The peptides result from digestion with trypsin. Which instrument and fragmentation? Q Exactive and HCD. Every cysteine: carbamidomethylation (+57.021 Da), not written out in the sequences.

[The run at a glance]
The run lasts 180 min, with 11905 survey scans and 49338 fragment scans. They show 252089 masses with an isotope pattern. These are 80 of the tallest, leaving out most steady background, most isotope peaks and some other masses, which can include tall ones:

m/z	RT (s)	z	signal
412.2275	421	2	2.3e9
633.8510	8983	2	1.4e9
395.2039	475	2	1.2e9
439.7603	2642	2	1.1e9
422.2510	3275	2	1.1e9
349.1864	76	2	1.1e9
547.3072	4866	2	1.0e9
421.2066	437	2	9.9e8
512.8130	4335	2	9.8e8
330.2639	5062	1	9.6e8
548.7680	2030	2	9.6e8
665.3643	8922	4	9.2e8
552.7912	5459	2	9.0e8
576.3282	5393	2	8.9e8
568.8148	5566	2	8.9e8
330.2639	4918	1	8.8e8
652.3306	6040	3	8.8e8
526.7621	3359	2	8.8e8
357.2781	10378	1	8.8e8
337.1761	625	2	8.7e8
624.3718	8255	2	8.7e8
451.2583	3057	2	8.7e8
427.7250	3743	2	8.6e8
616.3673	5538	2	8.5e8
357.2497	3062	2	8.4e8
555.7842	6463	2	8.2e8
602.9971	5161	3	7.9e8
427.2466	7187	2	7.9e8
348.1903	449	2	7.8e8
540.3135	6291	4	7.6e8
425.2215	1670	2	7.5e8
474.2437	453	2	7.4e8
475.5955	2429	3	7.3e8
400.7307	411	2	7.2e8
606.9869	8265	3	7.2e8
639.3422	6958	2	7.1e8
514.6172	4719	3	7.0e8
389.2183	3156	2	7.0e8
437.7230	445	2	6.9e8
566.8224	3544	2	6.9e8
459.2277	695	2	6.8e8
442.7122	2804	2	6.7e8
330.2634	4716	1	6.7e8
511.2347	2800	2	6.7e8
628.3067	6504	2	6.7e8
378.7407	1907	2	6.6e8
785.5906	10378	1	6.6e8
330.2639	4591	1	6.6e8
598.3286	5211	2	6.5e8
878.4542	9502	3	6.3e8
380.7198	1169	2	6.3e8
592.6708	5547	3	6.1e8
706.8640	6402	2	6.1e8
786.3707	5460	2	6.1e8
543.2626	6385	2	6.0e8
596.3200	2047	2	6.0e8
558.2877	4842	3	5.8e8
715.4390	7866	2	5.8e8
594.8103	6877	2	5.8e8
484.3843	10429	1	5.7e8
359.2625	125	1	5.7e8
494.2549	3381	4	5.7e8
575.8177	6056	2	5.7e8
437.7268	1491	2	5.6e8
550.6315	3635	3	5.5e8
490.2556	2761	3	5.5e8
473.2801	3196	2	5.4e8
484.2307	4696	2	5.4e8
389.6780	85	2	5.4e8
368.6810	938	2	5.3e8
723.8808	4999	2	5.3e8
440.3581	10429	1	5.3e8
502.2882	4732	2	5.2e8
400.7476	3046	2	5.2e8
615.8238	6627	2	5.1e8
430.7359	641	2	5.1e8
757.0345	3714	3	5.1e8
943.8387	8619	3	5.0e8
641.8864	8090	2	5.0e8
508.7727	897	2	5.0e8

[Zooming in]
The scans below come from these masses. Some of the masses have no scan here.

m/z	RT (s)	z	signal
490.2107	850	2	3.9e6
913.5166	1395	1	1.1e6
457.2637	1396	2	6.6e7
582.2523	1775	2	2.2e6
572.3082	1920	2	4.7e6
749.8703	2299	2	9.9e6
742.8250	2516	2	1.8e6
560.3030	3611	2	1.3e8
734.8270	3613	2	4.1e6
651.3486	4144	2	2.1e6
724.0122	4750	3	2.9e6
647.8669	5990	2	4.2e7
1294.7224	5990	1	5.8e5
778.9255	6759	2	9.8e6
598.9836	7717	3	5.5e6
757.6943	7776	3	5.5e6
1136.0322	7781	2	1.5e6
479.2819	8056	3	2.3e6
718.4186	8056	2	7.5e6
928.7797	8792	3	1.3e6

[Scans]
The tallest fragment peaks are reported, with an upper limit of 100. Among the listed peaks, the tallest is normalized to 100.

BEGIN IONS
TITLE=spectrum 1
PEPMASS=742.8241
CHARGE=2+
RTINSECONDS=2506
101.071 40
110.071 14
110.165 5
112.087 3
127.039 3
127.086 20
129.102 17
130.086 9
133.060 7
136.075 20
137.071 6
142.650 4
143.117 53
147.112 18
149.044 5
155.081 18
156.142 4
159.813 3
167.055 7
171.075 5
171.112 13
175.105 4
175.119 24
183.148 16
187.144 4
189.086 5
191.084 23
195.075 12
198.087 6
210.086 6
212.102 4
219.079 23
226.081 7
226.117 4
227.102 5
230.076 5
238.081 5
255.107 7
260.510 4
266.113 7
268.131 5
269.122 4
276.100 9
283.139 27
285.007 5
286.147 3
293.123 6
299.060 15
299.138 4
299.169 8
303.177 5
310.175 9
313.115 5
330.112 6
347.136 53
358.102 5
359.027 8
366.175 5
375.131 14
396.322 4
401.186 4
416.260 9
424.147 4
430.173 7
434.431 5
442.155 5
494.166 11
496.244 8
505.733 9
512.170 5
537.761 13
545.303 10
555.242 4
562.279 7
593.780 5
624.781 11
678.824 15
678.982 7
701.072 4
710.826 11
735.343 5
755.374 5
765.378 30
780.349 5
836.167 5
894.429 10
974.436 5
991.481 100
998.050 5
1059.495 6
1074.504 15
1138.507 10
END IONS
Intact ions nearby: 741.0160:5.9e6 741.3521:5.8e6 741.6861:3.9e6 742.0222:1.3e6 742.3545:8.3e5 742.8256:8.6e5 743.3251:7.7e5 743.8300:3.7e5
Fragment annotation: 175.119 = y1 +R | 303.177 = y2 +Q | 416.260 = y3 +L | 545.303 = y4 +E | 765.378 = y6 +GY | 894.429 = y7 +E | 991.481 = y8 +P | 496.244 = y8²⁺ | 1138.507 = y9 +M(ox) | 219.079 = b2 +M(ox)A | 347.136 = b3 +Q | 494.166 = b4 +M(ox) | 286.147 = y2-NH3 | 624.781 = y10-H2O²⁺ | 155.081 = b2-CH4SO | 283.139 = b3-CH4SO | 330.112 = b3-NH3 | 430.173 = b4-CH4SO | 191.084 = a2 | 710.826 = p-CH4SO²⁺ | 101.071 = imm Q | 112.087 = imm R-NH3 | 136.075 = imm Y
Shortlist:
* M(ox)AQM(ox)PEGYELQR (99%)

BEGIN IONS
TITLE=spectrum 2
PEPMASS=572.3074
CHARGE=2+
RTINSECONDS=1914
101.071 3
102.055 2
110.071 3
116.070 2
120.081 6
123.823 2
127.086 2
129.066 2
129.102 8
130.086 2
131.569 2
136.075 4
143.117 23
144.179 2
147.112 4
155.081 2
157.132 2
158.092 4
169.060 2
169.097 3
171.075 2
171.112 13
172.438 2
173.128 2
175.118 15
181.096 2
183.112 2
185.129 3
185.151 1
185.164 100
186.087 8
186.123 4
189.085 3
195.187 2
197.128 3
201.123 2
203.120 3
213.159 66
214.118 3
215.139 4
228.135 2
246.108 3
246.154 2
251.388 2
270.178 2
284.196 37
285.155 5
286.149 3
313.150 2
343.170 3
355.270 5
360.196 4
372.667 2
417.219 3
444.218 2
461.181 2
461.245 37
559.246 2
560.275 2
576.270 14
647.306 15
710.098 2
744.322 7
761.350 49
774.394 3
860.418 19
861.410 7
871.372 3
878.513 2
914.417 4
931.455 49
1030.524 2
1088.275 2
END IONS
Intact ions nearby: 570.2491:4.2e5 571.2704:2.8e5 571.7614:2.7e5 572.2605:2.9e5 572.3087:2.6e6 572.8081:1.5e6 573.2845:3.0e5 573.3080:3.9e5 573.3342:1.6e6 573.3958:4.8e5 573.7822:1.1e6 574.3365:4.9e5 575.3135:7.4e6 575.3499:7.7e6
Fragment annotation: 175.118 = y1 +R | 360.196 = y3 +GQ | 461.245 = y4 +T | 576.270 = y5 +D | 647.306 = y6 +A | 761.350 = y7 +N | 860.418 = y8 +V | 931.455 = y9 +A | 1030.524 = y10 +V | 213.159 = b2 +LV | 284.196 = b3 +A | 158.092 = y1-NH3 | 286.149 = y2-NH3 | 343.170 = y3-NH3 | 444.218 = y4-NH3 | 559.246 = y5-NH3 | 744.322 = y7-NH3 | 372.667 = y7-NH3²⁺ | 185.164 = a2 | 143.117 = internal VA-CO | 171.112 = internal VA | 186.087 = internal NA | 186.123 = internal VN-CO | 214.118 = internal VN | 270.178 = internal VAV | 285.155 = internal AVN | 101.071 = imm Q
Shortlist:
* LVAVNADTGQR (99%)

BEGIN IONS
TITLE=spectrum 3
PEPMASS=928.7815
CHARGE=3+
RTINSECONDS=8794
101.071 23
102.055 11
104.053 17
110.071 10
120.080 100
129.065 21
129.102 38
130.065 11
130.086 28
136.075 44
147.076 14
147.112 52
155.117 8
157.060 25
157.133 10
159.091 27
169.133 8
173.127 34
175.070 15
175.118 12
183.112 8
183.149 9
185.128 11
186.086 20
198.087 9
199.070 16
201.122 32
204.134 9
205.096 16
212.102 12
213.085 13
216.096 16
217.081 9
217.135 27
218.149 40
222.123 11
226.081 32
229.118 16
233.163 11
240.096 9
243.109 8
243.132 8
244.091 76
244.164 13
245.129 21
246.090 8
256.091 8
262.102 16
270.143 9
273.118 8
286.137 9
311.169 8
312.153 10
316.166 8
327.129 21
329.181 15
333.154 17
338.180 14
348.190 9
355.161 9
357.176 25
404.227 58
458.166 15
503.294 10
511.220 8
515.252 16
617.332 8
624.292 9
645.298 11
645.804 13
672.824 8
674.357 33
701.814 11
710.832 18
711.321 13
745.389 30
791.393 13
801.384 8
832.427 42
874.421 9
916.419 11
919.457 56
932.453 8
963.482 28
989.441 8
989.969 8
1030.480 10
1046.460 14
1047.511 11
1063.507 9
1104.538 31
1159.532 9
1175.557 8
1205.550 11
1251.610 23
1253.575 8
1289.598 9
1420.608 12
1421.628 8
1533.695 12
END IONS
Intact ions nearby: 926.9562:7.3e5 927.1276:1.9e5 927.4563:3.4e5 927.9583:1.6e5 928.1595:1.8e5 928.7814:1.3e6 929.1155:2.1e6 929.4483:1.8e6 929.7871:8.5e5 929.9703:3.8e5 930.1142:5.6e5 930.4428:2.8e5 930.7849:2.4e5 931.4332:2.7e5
Fragment annotation: 147.112 = y1 +K | 218.149 = y2 +A | 404.227 = y3 +W | 503.294 = y4 +V | 617.332 = y5 +N | 674.357 = y6 +G | 745.389 = y7 +A | 832.427 = y8 +S | 919.457 = y9 +S | 1047.511 = y10 +Q | 1104.538 = y11 +G | 1251.610 = y12 +F | 175.070 = b2 +SS | 262.102 = b3 +S | 963.482 = b9 | 1175.557 = b11 +PD | 1289.598 = b12 +N | 645.298 = b12²⁺ | 710.832 = b13²⁺ +M | 129.102 = y1-H2O | 130.086 = y1-NH3 | 201.122 = y2-NH3 | 1030.480 = y10-NH3 | 515.252 = y10-H2O²⁺ | 157.060 = b2-H2O | 244.091 = b3-H2O | 357.176 = b4-H2O | 701.814 = b13-H2O²⁺ | 147.076 = a2 | 129.065 = internal AG | 186.086 = internal GQ | 198.087 = internal QS-H2O | 205.096 = internal FG | 213.085 = internal PD | 216.096 = internal QS | 217.135 = internal MI-CO | 229.118 = internal DL | 243.109 = internal AGN | 245.129 = internal MI | 246.090 = internal NM | 273.118 = internal GQS | 286.137 = internal IGD | 327.129 = internal PDN | 333.154 = internal FGQ | 458.166 = internal PDNM | 101.071 = imm Q | 104.053 = imm M | 120.080 = imm F | 159.091 = imm W | 645.804 = b12²⁺ isotope
Shortlist:
* SSSIGDLFRPDNMIFGQSSAGNVWAK (99%)

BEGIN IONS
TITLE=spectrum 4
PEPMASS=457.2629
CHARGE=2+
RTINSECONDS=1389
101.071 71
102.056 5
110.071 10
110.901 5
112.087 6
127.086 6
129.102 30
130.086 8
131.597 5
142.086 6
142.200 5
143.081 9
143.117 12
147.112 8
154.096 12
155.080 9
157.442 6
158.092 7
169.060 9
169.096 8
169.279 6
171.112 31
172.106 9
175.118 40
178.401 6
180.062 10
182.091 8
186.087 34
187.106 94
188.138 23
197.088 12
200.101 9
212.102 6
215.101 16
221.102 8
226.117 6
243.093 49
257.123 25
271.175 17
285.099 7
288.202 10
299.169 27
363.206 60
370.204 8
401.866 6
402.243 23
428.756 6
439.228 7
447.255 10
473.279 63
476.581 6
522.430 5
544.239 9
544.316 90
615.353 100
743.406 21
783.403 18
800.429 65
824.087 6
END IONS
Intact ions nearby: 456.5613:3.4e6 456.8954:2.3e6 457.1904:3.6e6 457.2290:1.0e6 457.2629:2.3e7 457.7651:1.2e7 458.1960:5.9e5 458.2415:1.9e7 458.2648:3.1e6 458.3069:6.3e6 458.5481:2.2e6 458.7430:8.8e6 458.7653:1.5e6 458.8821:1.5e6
Fragment annotation: 175.118 = y1 +R | 288.202 = y2 +I | 402.243 = y3 +N | 473.279 = y4 +A | 544.316 = y5 +A | 615.353 = y6 +A | 743.406 = y7 +Q | 800.429 = y8 +G | 171.112 = b2 +LG | 299.169 = b3 +Q | 370.204 = b4 +A | 158.092 = y1-NH3 | 783.403 = y8-NH3 | 143.117 = a2 | 271.175 = a3 | 143.081 = internal AA | 172.106 = internal QA-CO | 186.087 = internal GQ | 200.101 = internal QA | 257.123 = internal GQA | 101.071 = imm Q | 112.087 = imm R-NH3
Shortlist:
* LGQAAANIR (99%)

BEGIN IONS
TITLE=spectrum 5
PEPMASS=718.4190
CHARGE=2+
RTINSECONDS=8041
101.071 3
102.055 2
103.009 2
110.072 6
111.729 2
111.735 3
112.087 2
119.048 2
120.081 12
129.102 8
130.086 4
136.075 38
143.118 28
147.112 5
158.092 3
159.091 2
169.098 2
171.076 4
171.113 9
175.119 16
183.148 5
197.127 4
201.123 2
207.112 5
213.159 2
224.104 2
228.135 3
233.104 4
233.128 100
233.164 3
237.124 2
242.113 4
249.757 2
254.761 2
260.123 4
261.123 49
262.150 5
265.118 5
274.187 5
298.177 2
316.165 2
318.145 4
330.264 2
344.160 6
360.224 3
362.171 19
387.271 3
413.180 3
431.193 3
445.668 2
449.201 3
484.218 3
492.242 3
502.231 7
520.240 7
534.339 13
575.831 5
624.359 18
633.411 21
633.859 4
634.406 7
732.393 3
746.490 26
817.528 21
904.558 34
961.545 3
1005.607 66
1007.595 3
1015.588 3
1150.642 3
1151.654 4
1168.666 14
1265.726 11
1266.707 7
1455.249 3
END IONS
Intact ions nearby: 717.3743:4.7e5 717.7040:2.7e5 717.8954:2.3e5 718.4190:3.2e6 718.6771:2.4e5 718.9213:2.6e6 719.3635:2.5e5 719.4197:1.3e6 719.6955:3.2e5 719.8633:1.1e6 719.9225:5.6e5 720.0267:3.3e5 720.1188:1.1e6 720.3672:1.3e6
Fragment annotation: 175.119 = y1 +R | 274.187 = y2 +V | 387.271 = y3 +L | 534.339 = y4 +F | 633.411 = y5 +V | 746.490 = y6 +I | 817.528 = y7 +A | 904.558 = y8 +S | 1005.607 = y9 +T | 1168.666 = y10 +Y | 1265.726 = y11 +P | 171.113 = b2 +AV | 158.092 = y1-NH3 | 1151.654 = y10-NH3 | 575.831 = y10-H2O²⁺ | 624.359 = y11-H2O²⁺ | 143.118 = a2 | 197.127 = internal VP | 213.159 = internal IV | 233.128 = internal PY-CO | 237.124 = internal YT-CO | 242.113 = internal TSA-H2O | 260.123 = internal TSA | 261.123 = internal PY | 265.118 = internal YT | 344.160 = internal PYT-H2O | 362.171 = internal PYT | 449.201 = internal PYTS | 520.240 = internal PYTSA | 112.087 = imm R-NH3 | 120.081 = imm F | 136.075 = imm Y
Shortlist:
* AVPYTSAIVFLVR (99%)

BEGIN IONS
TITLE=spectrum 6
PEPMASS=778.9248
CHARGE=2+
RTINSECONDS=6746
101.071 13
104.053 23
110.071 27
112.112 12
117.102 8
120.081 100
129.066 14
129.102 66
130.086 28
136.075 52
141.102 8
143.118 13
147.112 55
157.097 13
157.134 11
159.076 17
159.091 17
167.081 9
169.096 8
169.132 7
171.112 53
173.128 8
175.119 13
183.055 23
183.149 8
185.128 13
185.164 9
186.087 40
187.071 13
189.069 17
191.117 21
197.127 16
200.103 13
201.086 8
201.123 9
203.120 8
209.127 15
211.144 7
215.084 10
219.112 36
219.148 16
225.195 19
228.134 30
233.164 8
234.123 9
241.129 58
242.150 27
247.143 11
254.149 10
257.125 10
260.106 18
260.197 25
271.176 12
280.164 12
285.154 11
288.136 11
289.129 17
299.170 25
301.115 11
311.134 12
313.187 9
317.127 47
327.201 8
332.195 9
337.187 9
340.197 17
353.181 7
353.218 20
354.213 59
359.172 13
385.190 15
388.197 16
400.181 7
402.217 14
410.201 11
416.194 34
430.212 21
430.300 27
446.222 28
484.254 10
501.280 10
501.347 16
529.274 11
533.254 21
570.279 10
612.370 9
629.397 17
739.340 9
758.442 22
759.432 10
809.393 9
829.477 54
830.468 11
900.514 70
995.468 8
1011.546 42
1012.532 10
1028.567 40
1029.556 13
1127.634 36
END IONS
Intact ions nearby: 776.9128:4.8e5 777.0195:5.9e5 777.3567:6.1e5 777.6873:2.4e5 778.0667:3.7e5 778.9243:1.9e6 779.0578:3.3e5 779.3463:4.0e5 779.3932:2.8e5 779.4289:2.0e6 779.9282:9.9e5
Fragment annotation: 147.112 = y1 +K | 260.197 = y2 +L | 430.300 = y4 +GL | 629.397 = y6 +QA | 758.442 = y7 +E | 829.477 = y8 +A | 900.514 = y9 +A | 1028.567 = y10 +Q | 1127.634 = y11 +V | 171.112 = b2 +IG | 242.150 = b3 +A | 299.170 = b4 +G | 430.212 = b5 +M | 529.274 = b6 +V | 129.102 = y1-H2O | 130.086 = y1-NH3 | 612.370 = y6-NH3 | 1011.546 = y10-NH3 | 143.118 = a2 | 271.176 = a4 | 402.217 = a5 | 186.087 = internal GAG | 257.125 = internal QAG | 260.106 = internal AGM | 288.136 = internal GMV | 317.127 = internal GAGM | 359.172 = internal MVQ | 400.181 = internal QAAE | 416.194 = internal GMVQ | 101.071 = imm Q | 104.053 = imm M
Shortlist:
* IGAGMVQAAEQAGLLK (99%)

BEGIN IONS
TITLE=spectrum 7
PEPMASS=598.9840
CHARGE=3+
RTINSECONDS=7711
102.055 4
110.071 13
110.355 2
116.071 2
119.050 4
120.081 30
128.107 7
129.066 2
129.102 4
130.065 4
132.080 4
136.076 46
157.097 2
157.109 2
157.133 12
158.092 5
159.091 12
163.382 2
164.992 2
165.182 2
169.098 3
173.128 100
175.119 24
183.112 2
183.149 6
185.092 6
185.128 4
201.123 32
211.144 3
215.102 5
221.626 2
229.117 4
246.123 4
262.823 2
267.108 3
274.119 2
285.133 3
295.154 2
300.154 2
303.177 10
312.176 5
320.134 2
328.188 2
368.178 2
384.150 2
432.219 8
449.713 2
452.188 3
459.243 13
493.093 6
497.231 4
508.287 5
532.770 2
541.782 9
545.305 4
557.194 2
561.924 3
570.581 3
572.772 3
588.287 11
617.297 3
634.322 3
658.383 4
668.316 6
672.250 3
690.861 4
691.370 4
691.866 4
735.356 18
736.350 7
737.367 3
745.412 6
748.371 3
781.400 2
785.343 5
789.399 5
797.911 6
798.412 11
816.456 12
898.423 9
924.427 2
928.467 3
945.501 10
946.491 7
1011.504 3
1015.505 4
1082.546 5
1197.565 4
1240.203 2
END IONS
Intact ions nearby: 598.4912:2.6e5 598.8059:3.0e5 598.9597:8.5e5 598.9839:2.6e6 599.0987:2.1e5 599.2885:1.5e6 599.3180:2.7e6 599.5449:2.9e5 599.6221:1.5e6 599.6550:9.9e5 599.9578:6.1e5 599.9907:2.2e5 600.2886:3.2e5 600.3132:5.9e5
Fragment annotation: -
Shortlist: no peptide assigned

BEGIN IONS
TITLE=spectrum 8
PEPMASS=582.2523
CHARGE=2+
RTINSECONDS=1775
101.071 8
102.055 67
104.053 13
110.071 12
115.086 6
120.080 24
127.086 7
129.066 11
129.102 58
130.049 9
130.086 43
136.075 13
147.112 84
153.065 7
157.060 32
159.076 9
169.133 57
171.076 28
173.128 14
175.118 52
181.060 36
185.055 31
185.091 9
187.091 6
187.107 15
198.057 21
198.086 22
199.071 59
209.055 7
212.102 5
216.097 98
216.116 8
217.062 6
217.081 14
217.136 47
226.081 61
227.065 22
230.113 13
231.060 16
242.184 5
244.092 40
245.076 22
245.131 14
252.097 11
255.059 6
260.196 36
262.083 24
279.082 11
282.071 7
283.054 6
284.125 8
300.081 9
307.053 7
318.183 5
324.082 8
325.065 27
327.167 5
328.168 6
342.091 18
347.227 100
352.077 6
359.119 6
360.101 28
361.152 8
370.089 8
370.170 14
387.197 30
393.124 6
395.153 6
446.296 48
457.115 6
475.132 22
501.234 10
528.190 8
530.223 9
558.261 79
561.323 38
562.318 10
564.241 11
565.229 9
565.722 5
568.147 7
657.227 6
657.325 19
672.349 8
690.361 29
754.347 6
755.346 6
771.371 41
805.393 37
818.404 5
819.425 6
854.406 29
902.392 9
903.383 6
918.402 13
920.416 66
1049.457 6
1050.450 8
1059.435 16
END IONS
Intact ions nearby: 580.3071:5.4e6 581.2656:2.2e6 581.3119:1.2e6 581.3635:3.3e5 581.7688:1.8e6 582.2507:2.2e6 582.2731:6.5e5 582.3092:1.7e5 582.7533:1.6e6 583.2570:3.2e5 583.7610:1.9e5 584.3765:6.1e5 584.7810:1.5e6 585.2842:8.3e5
Fragment annotation: 147.112 = y1 +K | 260.196 = y2 +L | 347.227 = y3 +S | 446.296 = y4 +V | 561.323 = y5 +D | 690.361 = y6 +E | 805.393 = y7 +D | 920.416 = y8 +D | 244.092 = b2 +N(deam)Q | 359.119 = b3 +D | 129.102 = y1-H2O | 130.086 = y1-NH3 | 242.184 = y2-H2O | 672.349 = y6-H2O | 903.383 = y8-NH3 | 226.081 = b2-H2O | 227.065 = b2-NH3 | 342.091 = b3-NH3 | 457.115 = b4-NH3 | 216.097 = a2 | 360.101 = internal DDE | 475.132 = internal DDED | 101.071 = imm Q | 102.055 = imm E
Shortlist:
* N(deam)QDDEDVSLK (50%)
* NQ(deam)DDEDVSLK (45%)
The site of the modification is ambiguous.

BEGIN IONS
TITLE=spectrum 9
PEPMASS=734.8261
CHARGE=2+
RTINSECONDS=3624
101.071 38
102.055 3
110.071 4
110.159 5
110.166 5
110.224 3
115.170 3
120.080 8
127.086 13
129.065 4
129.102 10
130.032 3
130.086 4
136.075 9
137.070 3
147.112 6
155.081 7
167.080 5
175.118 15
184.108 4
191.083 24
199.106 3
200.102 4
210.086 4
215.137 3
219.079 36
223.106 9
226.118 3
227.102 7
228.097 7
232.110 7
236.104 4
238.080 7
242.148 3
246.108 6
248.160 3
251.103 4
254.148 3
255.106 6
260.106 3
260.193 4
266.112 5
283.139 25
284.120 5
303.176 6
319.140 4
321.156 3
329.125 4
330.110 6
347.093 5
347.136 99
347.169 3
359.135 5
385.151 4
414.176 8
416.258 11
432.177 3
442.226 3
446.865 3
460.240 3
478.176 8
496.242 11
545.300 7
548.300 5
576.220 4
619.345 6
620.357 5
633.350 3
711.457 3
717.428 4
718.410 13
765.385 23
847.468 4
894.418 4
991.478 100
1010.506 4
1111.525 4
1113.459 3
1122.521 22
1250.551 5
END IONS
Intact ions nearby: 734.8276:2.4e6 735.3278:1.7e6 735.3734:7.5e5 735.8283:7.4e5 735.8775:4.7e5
Relative to scan 1, the neutral mass is about 16.00 Da lighter. Recurring here: scan 1's y1, y2, y3, y4, y6, y7, y8 and y8²⁺. Shifted by that mass: scan 1's b4 to 478.176, y9 to 1122.521.
Fragment annotation: 175.118 = y1 +R | 303.176 = y2 +Q | 416.258 = y3 +L | 545.300 = y4 +E | 765.385 = y6 +GY | 894.418 = y7 +E | 991.478 = y8 +P | 496.242 = y8²⁺ | 1122.521 = y9 +M | 219.079 = b2 +M(ox)A | 347.136 = b3 +Q | 478.176 = b4 +M | 155.081 = b2-CH4SO | 283.139 = b3-CH4SO | 329.125 = b3-H2O | 330.110 = b3-NH3 | 414.176 = b4-CH4SO | 191.083 = a2 | 319.140 = a3 | 199.106 = internal PE-CO | 200.102 = internal AQ | 227.102 = internal PE | 232.110 = internal QM-CO | 242.148 = internal LQ | 260.106 = internal QM | 266.112 = internal PEG-H2O | 284.120 = internal PEG | 101.071 = imm Q | 102.055 = imm E | 136.075 = imm Y
Shortlist:
* M(ox)AQMPEGYELQR (99%)
Looks chimeric with: SGTLTYEAVAQTTK, charge 2, m/z 735.38; its peaks: 147.112 = y1 | 246.108 = b3 | 248.160 = y2 | 460.240 = b5 | 548.300 = y5 | 718.410 = y7 | 1010.506 = y9

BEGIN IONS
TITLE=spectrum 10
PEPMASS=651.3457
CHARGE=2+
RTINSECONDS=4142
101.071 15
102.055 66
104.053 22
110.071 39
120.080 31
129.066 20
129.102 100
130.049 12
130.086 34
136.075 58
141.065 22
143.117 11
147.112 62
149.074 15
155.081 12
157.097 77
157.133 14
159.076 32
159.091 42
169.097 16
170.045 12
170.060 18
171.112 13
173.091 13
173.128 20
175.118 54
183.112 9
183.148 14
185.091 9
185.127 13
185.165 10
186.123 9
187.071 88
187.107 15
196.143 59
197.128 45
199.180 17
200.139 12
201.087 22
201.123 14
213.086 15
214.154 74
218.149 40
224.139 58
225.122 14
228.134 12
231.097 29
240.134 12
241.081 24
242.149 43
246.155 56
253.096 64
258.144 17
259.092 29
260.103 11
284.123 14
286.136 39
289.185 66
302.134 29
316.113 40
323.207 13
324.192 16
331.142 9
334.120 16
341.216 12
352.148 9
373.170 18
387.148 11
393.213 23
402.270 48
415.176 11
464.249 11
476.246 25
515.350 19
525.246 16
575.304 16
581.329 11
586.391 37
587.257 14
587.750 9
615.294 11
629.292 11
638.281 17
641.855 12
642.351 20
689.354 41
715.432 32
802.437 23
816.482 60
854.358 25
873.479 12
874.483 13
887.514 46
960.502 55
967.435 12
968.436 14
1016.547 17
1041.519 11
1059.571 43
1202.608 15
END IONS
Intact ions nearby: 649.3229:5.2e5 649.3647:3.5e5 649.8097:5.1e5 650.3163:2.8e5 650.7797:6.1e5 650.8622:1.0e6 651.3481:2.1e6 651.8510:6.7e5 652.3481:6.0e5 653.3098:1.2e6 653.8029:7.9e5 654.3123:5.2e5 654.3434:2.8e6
Fragment annotation: 147.112 = y1 +K | 218.149 = y2 +A | 289.185 = y3 +A | 402.270 = y4 +I | 515.350 = y5 +I | 586.391 = y6 +A | 715.432 = y7 +E | 816.482 = y8 +T | 887.514 = y9 +A | 1016.547 = y10 +E | 1202.608 = y12 +GE | 157.097 = b2 +VG | 286.136 = b3 +E | 415.176 = b4 +E | 587.257 = b6 +AT | 130.086 = y1-NH3 | 200.139 = y2-H2O | 201.123 = y2-NH3 | 129.102 = a2 | 258.144 = a3 | 642.351 = p-H2O²⁺ | 284.123 = internal EAT-H2O | 302.134 = internal EAT | 316.113 = internal GEE | 373.170 = internal ATEA | 387.148 = internal GEEA | 102.055 = imm E
Shortlist:
* VGEEATEAIIAAK (99%)
Looks chimeric with: QLVSAINVTAER, charge 2, m/z 650.86; its peaks: 175.118 = y1 | 242.149 = b2 | 341.216 = b3 | 476.246 = y4 | 689.354 = y6 | 802.437 = y7 | 873.479 = y8 | 960.502 = y9 | 1059.571 = y10

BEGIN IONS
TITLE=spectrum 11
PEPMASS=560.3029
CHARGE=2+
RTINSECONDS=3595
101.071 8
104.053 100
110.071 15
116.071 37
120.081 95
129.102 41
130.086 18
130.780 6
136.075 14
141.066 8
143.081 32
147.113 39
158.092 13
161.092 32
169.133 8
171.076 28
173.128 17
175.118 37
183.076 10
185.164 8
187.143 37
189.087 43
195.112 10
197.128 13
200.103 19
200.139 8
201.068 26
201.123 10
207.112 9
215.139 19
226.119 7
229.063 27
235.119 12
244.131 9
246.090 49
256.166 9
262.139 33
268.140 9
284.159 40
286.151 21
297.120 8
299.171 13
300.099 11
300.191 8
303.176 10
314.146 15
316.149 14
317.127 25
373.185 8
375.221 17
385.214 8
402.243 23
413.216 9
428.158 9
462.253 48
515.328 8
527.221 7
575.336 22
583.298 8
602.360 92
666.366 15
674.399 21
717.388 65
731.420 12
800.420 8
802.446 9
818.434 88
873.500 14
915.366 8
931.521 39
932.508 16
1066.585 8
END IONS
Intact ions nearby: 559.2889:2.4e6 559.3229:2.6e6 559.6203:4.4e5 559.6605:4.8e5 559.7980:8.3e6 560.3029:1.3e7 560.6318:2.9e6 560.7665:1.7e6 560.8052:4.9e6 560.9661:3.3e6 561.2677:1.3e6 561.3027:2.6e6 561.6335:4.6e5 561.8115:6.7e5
Fragment annotation: 147.113 = y1 +K | 262.139 = y2 +D | 375.221 = y3 +L | 462.253 = y4 +S | 575.336 = y5 +I | 674.399 = y6 +V | 873.500 = y8 +AQ | 246.090 = b2 +MN | 317.127 = b3 +A | 129.102 = y1-H2O | 130.086 = y1-NH3 | 244.131 = y2-H2O | 229.063 = b2-NH3 | 300.099 = b3-NH3 | 428.158 = b4-NH3 | 527.221 = b5-NH3 | 299.171 = internal AQV | 300.191 = internal VIS | 314.146 = internal NAQ | 316.149 = internal SLD | 101.071 = imm Q | 104.053 = imm M
Shortlist:
* MNAQVISLDK via the M+1 peak (99%)

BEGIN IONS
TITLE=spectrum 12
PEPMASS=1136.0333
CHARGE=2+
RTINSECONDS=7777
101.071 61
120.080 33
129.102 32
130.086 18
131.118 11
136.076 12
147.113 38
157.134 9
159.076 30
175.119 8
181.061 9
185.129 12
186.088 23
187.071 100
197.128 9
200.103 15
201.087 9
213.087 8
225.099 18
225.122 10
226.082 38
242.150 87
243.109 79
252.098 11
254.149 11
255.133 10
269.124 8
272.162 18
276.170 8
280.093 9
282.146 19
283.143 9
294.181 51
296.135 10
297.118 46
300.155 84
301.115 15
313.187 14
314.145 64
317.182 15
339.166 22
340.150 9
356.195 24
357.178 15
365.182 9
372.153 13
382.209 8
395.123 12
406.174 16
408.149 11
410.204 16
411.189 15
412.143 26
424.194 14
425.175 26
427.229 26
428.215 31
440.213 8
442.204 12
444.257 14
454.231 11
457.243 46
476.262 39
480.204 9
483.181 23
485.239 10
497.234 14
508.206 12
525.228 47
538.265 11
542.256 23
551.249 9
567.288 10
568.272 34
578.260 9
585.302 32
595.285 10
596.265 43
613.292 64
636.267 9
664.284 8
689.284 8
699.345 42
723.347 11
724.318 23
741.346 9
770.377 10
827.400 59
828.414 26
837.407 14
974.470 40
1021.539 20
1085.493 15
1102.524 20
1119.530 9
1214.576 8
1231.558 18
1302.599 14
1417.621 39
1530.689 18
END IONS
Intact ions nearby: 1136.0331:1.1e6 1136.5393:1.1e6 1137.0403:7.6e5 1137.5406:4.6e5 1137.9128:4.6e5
Fragment annotation: 147.113 = y1 +K | 294.181 = y2 +F | 457.243 = y3 +Y | 585.302 = y4 +Q | 699.345 = y5 +N | 770.377 = y6 +A | 827.400 = y7 +G | 974.470 = y8 +F | 1102.524 = y9 +Q | 1231.558 = y10 +E | 1302.599 = y11 +A | 1417.621 = y12 +D | 187.071 = b2 +DA | 300.155 = b3 +L | 428.215 = b4 +Q | 542.256 = b5 +N | 613.292 = b6 +A | 741.346 = b7 +Q | 129.102 = y1-H2O | 130.086 = y1-NH3 | 276.170 = y2-H2O | 440.213 = y3-NH3 | 567.288 = y4-H2O | 568.272 = y4-NH3 | 1085.493 = y9-NH3 | 282.146 = b3-H2O | 410.204 = b4-H2O | 411.189 = b4-NH3 | 525.228 = b5-NH3 | 595.285 = b6-H2O | 596.265 = b6-NH3 | 723.347 = b7-H2O | 724.318 = b7-NH3 | 837.407 = b8-NH3 | 159.076 = a2 | 272.162 = a3 | 157.134 = internal AL-CO | 185.129 = internal AL | 186.088 = internal NA | 200.103 = internal AQ | 201.087 = internal AE | 242.150 = internal LQ | 243.109 = internal QN | 313.187 = internal ALQ | 314.145 = internal QNA | 357.178 = internal QID | 406.174 = internal NQY | 427.229 = internal ALQN | 442.204 = internal QNAQ | 101.071 = imm Q | 120.080 = imm F | 136.076 = imm Y
Shortlist:
* DALQNAQIDAEQFGANQYFK (99%)

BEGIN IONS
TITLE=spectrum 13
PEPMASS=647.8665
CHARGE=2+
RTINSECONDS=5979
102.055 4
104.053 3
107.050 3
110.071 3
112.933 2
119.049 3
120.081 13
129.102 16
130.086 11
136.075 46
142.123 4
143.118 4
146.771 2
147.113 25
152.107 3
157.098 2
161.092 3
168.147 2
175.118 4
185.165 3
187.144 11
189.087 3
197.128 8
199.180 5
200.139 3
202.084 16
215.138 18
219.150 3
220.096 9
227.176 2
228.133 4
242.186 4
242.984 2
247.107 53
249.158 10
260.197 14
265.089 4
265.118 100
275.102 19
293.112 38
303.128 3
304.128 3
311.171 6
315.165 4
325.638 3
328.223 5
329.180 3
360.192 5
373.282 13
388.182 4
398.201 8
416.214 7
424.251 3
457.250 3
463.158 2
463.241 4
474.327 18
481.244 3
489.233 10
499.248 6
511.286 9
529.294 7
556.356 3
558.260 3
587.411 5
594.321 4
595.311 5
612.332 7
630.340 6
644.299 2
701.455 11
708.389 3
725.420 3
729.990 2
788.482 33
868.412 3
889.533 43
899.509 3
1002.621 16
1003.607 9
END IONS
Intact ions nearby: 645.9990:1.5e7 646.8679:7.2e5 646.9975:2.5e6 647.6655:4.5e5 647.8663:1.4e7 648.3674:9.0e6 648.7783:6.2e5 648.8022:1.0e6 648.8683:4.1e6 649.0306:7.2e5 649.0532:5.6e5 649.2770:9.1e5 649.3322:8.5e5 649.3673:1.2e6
Fragment annotation: 147.113 = y1 +K | 260.197 = y2 +L | 373.282 = y3 +L | 474.327 = y4 +T | 587.411 = y5 +I | 701.455 = y6 +N | 788.482 = y7 +S | 889.533 = y8 +T | 1002.621 = y9 +L | 293.112 = b2 +EY | 129.102 = y1-H2O | 130.086 = y1-NH3 | 242.186 = y2-H2O | 275.102 = b2-H2O | 388.182 = b3-H2O | 489.233 = b4-H2O | 102.055 = a1 | 265.118 = a2 | 161.092 = internal TS-CO | 187.144 = internal LT-CO | 189.087 = internal TS | 197.128 = internal LT-H2O | 199.180 = internal LL-CO | 200.139 = internal NI-CO | 215.138 = internal LT | 227.176 = internal LL | 228.133 = internal NI | 303.128 = internal TSN | 311.171 = internal NIT-H2O | 315.165 = internal SNI | 328.223 = internal ITL | 329.180 = internal NIT | 416.214 = internal LTSN | 136.075 = imm Y
Shortlist:
* EYLTSNITLLK (99%)

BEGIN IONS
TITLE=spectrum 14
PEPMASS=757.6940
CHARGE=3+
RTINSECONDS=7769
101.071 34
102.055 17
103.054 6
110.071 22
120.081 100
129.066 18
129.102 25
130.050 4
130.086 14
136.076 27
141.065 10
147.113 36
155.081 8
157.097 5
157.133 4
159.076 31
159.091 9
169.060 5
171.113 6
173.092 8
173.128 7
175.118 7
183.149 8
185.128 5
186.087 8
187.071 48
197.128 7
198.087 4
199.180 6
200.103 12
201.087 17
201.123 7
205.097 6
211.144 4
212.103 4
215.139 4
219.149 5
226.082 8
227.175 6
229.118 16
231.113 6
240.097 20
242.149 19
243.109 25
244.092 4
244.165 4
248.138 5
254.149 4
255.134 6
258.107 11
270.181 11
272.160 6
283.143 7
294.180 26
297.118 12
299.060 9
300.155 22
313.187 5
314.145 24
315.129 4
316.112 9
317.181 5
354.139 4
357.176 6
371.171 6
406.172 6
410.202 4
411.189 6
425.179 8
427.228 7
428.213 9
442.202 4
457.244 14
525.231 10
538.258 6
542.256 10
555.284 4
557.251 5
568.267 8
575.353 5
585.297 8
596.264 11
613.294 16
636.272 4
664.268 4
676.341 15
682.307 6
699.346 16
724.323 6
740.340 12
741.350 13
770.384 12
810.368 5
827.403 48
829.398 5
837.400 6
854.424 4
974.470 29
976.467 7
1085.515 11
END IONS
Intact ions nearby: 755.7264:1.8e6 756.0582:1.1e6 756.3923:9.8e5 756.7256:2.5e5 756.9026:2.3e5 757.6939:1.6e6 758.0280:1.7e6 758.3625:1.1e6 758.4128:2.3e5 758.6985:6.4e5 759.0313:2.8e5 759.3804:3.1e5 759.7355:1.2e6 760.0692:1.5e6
Same neutral mass as scan 12, in a different charge state and at about the same time. Recurring here: scan 12's y1, y2, y3, y4, y5, y6, y7 and y8.
Fragment annotation: 147.113 = y1 +K | 294.180 = y2 +F | 457.244 = y3 +Y | 585.297 = y4 +Q | 699.346 = y5 +N | 770.384 = y6 +A | 827.403 = y7 +G | 974.470 = y8 +F | 187.071 = b2 +DA | 300.155 = b3 +L | 428.213 = b4 +Q | 542.256 = b5 +N | 613.294 = b6 +A | 741.350 = b7 +Q | 129.102 = y1-H2O | 130.086 = y1-NH3 | 810.368 = y7-NH3 | 169.060 = b2-H2O | 410.202 = b4-H2O | 411.189 = b4-NH3 | 525.231 = b5-NH3 | 596.264 = b6-NH3 | 724.323 = b7-NH3 | 837.400 = b8-NH3 | 159.076 = a2 | 272.160 = a3 | 129.066 = internal GA | 157.133 = internal AL-CO | 173.092 = internal AE-CO | 185.128 = internal AL | 186.087 = internal NA | 200.103 = internal AQ | 201.087 = internal AE | 201.123 = internal ID-CO | 205.097 = internal FG | 229.118 = internal ID | 240.097 = internal EQ-H2O | 242.149 = internal LQ | 243.109 = internal QN | 258.107 = internal EQ | 313.187 = internal ALQ | 314.145 = internal QNA | 316.112 = internal DAE | 357.176 = internal QID | 406.172 = internal NQY | 427.228 = internal ALQN | 442.202 = internal QNAQ | 101.071 = imm Q | 102.055 = imm E | 120.081 = imm F | 136.076 = imm Y
Shortlist:
* DALQNAQIDAEQFGANQYFK (99%)

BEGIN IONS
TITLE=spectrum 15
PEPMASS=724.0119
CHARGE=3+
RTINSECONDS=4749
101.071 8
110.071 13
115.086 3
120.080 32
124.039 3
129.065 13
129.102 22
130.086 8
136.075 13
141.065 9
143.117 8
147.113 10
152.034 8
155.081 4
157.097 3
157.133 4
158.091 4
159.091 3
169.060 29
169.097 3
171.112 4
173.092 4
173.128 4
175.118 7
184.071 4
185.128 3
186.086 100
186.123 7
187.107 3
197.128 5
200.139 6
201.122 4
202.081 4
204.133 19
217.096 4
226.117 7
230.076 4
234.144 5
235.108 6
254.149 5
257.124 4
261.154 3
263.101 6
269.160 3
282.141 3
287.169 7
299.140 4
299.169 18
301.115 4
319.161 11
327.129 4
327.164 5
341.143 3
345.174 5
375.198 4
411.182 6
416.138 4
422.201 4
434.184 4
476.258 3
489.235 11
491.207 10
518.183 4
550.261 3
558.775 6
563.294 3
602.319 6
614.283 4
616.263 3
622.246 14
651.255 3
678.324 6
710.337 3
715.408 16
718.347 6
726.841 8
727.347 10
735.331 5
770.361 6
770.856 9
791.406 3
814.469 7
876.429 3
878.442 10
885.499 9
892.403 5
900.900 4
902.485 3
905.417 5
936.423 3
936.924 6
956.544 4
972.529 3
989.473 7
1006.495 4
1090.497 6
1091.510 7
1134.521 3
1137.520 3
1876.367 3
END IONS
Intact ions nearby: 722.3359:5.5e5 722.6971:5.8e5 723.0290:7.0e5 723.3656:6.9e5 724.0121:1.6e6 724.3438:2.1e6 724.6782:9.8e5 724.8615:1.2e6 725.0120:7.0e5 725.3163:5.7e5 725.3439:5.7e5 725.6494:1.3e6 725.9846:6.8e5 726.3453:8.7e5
Fragment annotation: 147.113 = y1 +K | 204.133 = y2 +G | 319.161 = y3 +D | 434.184 = y4 +D | 491.207 = y5 +G | 622.246 = y6 +M | 735.331 = y7 +I | 1090.497 = y11 | 614.283 = y12²⁺ +H | 678.324 = y13²⁺ +Q | 726.841 = y14²⁺ +P | 770.361 = y15²⁺ +S | 936.423 = y18²⁺ +ANF | 186.086 = b2 +GQ | 299.169 = b3 +I | 718.347 = b7 | 129.102 = y1-H2O | 130.086 = y1-NH3 | 186.123 = y2-H2O | 187.107 = y2-NH3 | 892.403 = y17-NH3²⁺ | 169.060 = b2-NH3 | 282.141 = b3-NH3 | 158.091 = a2 | 143.117 = internal GI-CO | 157.133 = internal IA-CO | 171.112 = internal GI | 185.128 = internal IA | 217.096 = internal FS-H2O | 226.117 = internal PQ | 235.108 = internal FS | 101.071 = imm Q | 110.071 = imm H | 120.080 = imm F | 727.347 = y14²⁺ isotope | 770.856 = y15²⁺ isotope | 936.924 = y18²⁺ isotope | 1091.510 = y11 isotope
Shortlist:
* GQIANFSPQHGQGIIMGDDGK (99%)
Looks chimeric with: FDDNAAVLLNNNK, charge 2, m/z 724.36; its peaks: 261.154 = y2 | 263.101 = b2 | 375.198 = y3 | 489.235 = y4 | 602.319 = y5 | 715.408 = y6 | 814.469 = y7 | 956.544 = y9

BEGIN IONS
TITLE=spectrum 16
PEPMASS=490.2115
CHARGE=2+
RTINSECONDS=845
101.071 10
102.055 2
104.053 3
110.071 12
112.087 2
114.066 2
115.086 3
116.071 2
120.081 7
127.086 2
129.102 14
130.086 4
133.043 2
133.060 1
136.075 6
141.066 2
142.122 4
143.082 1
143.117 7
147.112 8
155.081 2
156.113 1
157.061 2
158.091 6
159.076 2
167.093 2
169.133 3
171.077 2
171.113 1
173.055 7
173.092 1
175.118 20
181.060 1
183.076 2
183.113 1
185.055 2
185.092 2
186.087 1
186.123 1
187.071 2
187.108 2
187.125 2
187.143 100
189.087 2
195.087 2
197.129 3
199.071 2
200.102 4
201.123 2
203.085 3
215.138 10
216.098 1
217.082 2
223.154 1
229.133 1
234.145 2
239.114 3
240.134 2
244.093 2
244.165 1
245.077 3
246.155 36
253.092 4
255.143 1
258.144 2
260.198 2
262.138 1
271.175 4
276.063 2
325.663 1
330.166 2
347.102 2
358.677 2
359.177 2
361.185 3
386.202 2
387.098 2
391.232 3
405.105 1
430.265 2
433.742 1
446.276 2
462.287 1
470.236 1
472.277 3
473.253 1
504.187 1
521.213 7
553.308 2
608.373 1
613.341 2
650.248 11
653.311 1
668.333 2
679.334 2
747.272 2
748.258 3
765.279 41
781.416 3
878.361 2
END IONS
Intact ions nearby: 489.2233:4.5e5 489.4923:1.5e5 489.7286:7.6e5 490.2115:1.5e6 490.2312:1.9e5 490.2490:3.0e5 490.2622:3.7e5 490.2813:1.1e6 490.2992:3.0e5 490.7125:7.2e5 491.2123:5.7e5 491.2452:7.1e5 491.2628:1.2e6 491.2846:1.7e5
Fragment annotation: 175.118 = y1 +R | 246.155 = y2 +A | 361.185 = y3 +D | 521.213 = y4 +C | 650.248 = y5 +E | 765.279 = y6 +D | 878.361 = y7 +L | 215.138 = b2 +TL | 330.166 = b3 +D | 158.091 = y1-NH3 | 229.133 = y2-NH3 | 504.187 = y4-NH3 | 747.272 = y6-H2O | 748.258 = y6-NH3 | 197.129 = b2-H2O | 187.143 = a2 | 159.076 = internal DA-CO | 187.071 = internal DA | 217.082 = internal DE-CO | 245.077 = internal DE | 276.063 = internal CD | 347.102 = internal CDA | 387.098 = internal DEC-H2O | 405.105 = internal DEC | 102.055 = imm E | 112.087 = imm R-NH3 | 133.043 = imm C(cam)
Shortlist:
* TLDECDAR (99%)

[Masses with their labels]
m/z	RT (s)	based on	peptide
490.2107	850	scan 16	TLDECDAR
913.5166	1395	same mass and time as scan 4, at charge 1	LGQAAANIR
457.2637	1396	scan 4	LGQAAANIR
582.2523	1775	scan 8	N(deam)QDDEDVSLK (site uncertain)
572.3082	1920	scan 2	LVAVNADTGQR
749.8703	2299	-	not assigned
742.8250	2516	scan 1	M(ox)AQM(ox)PEGYELQR
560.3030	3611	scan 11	MNAQVISLDK via the M+1 peak
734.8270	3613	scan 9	M(ox)AQMPEGYELQR
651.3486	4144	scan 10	VGEEATEAIIAAK
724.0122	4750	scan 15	GQIANFSPQHGQGIIMGDDGK
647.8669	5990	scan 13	EYLTSNITLLK
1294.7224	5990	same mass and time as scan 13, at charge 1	EYLTSNITLLK
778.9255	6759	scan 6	IGAGMVQAAEQAGLLK
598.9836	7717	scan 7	not assigned
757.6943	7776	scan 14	DALQNAQIDAEQFGANQYFK
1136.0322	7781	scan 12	DALQNAQIDAEQFGANQYFK
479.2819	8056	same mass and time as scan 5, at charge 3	AVPYTSAIVFLVR
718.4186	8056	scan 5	AVPYTSAIVFLVR
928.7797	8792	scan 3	SSSIGDLFRPDNMIFGQSSAGNVWAK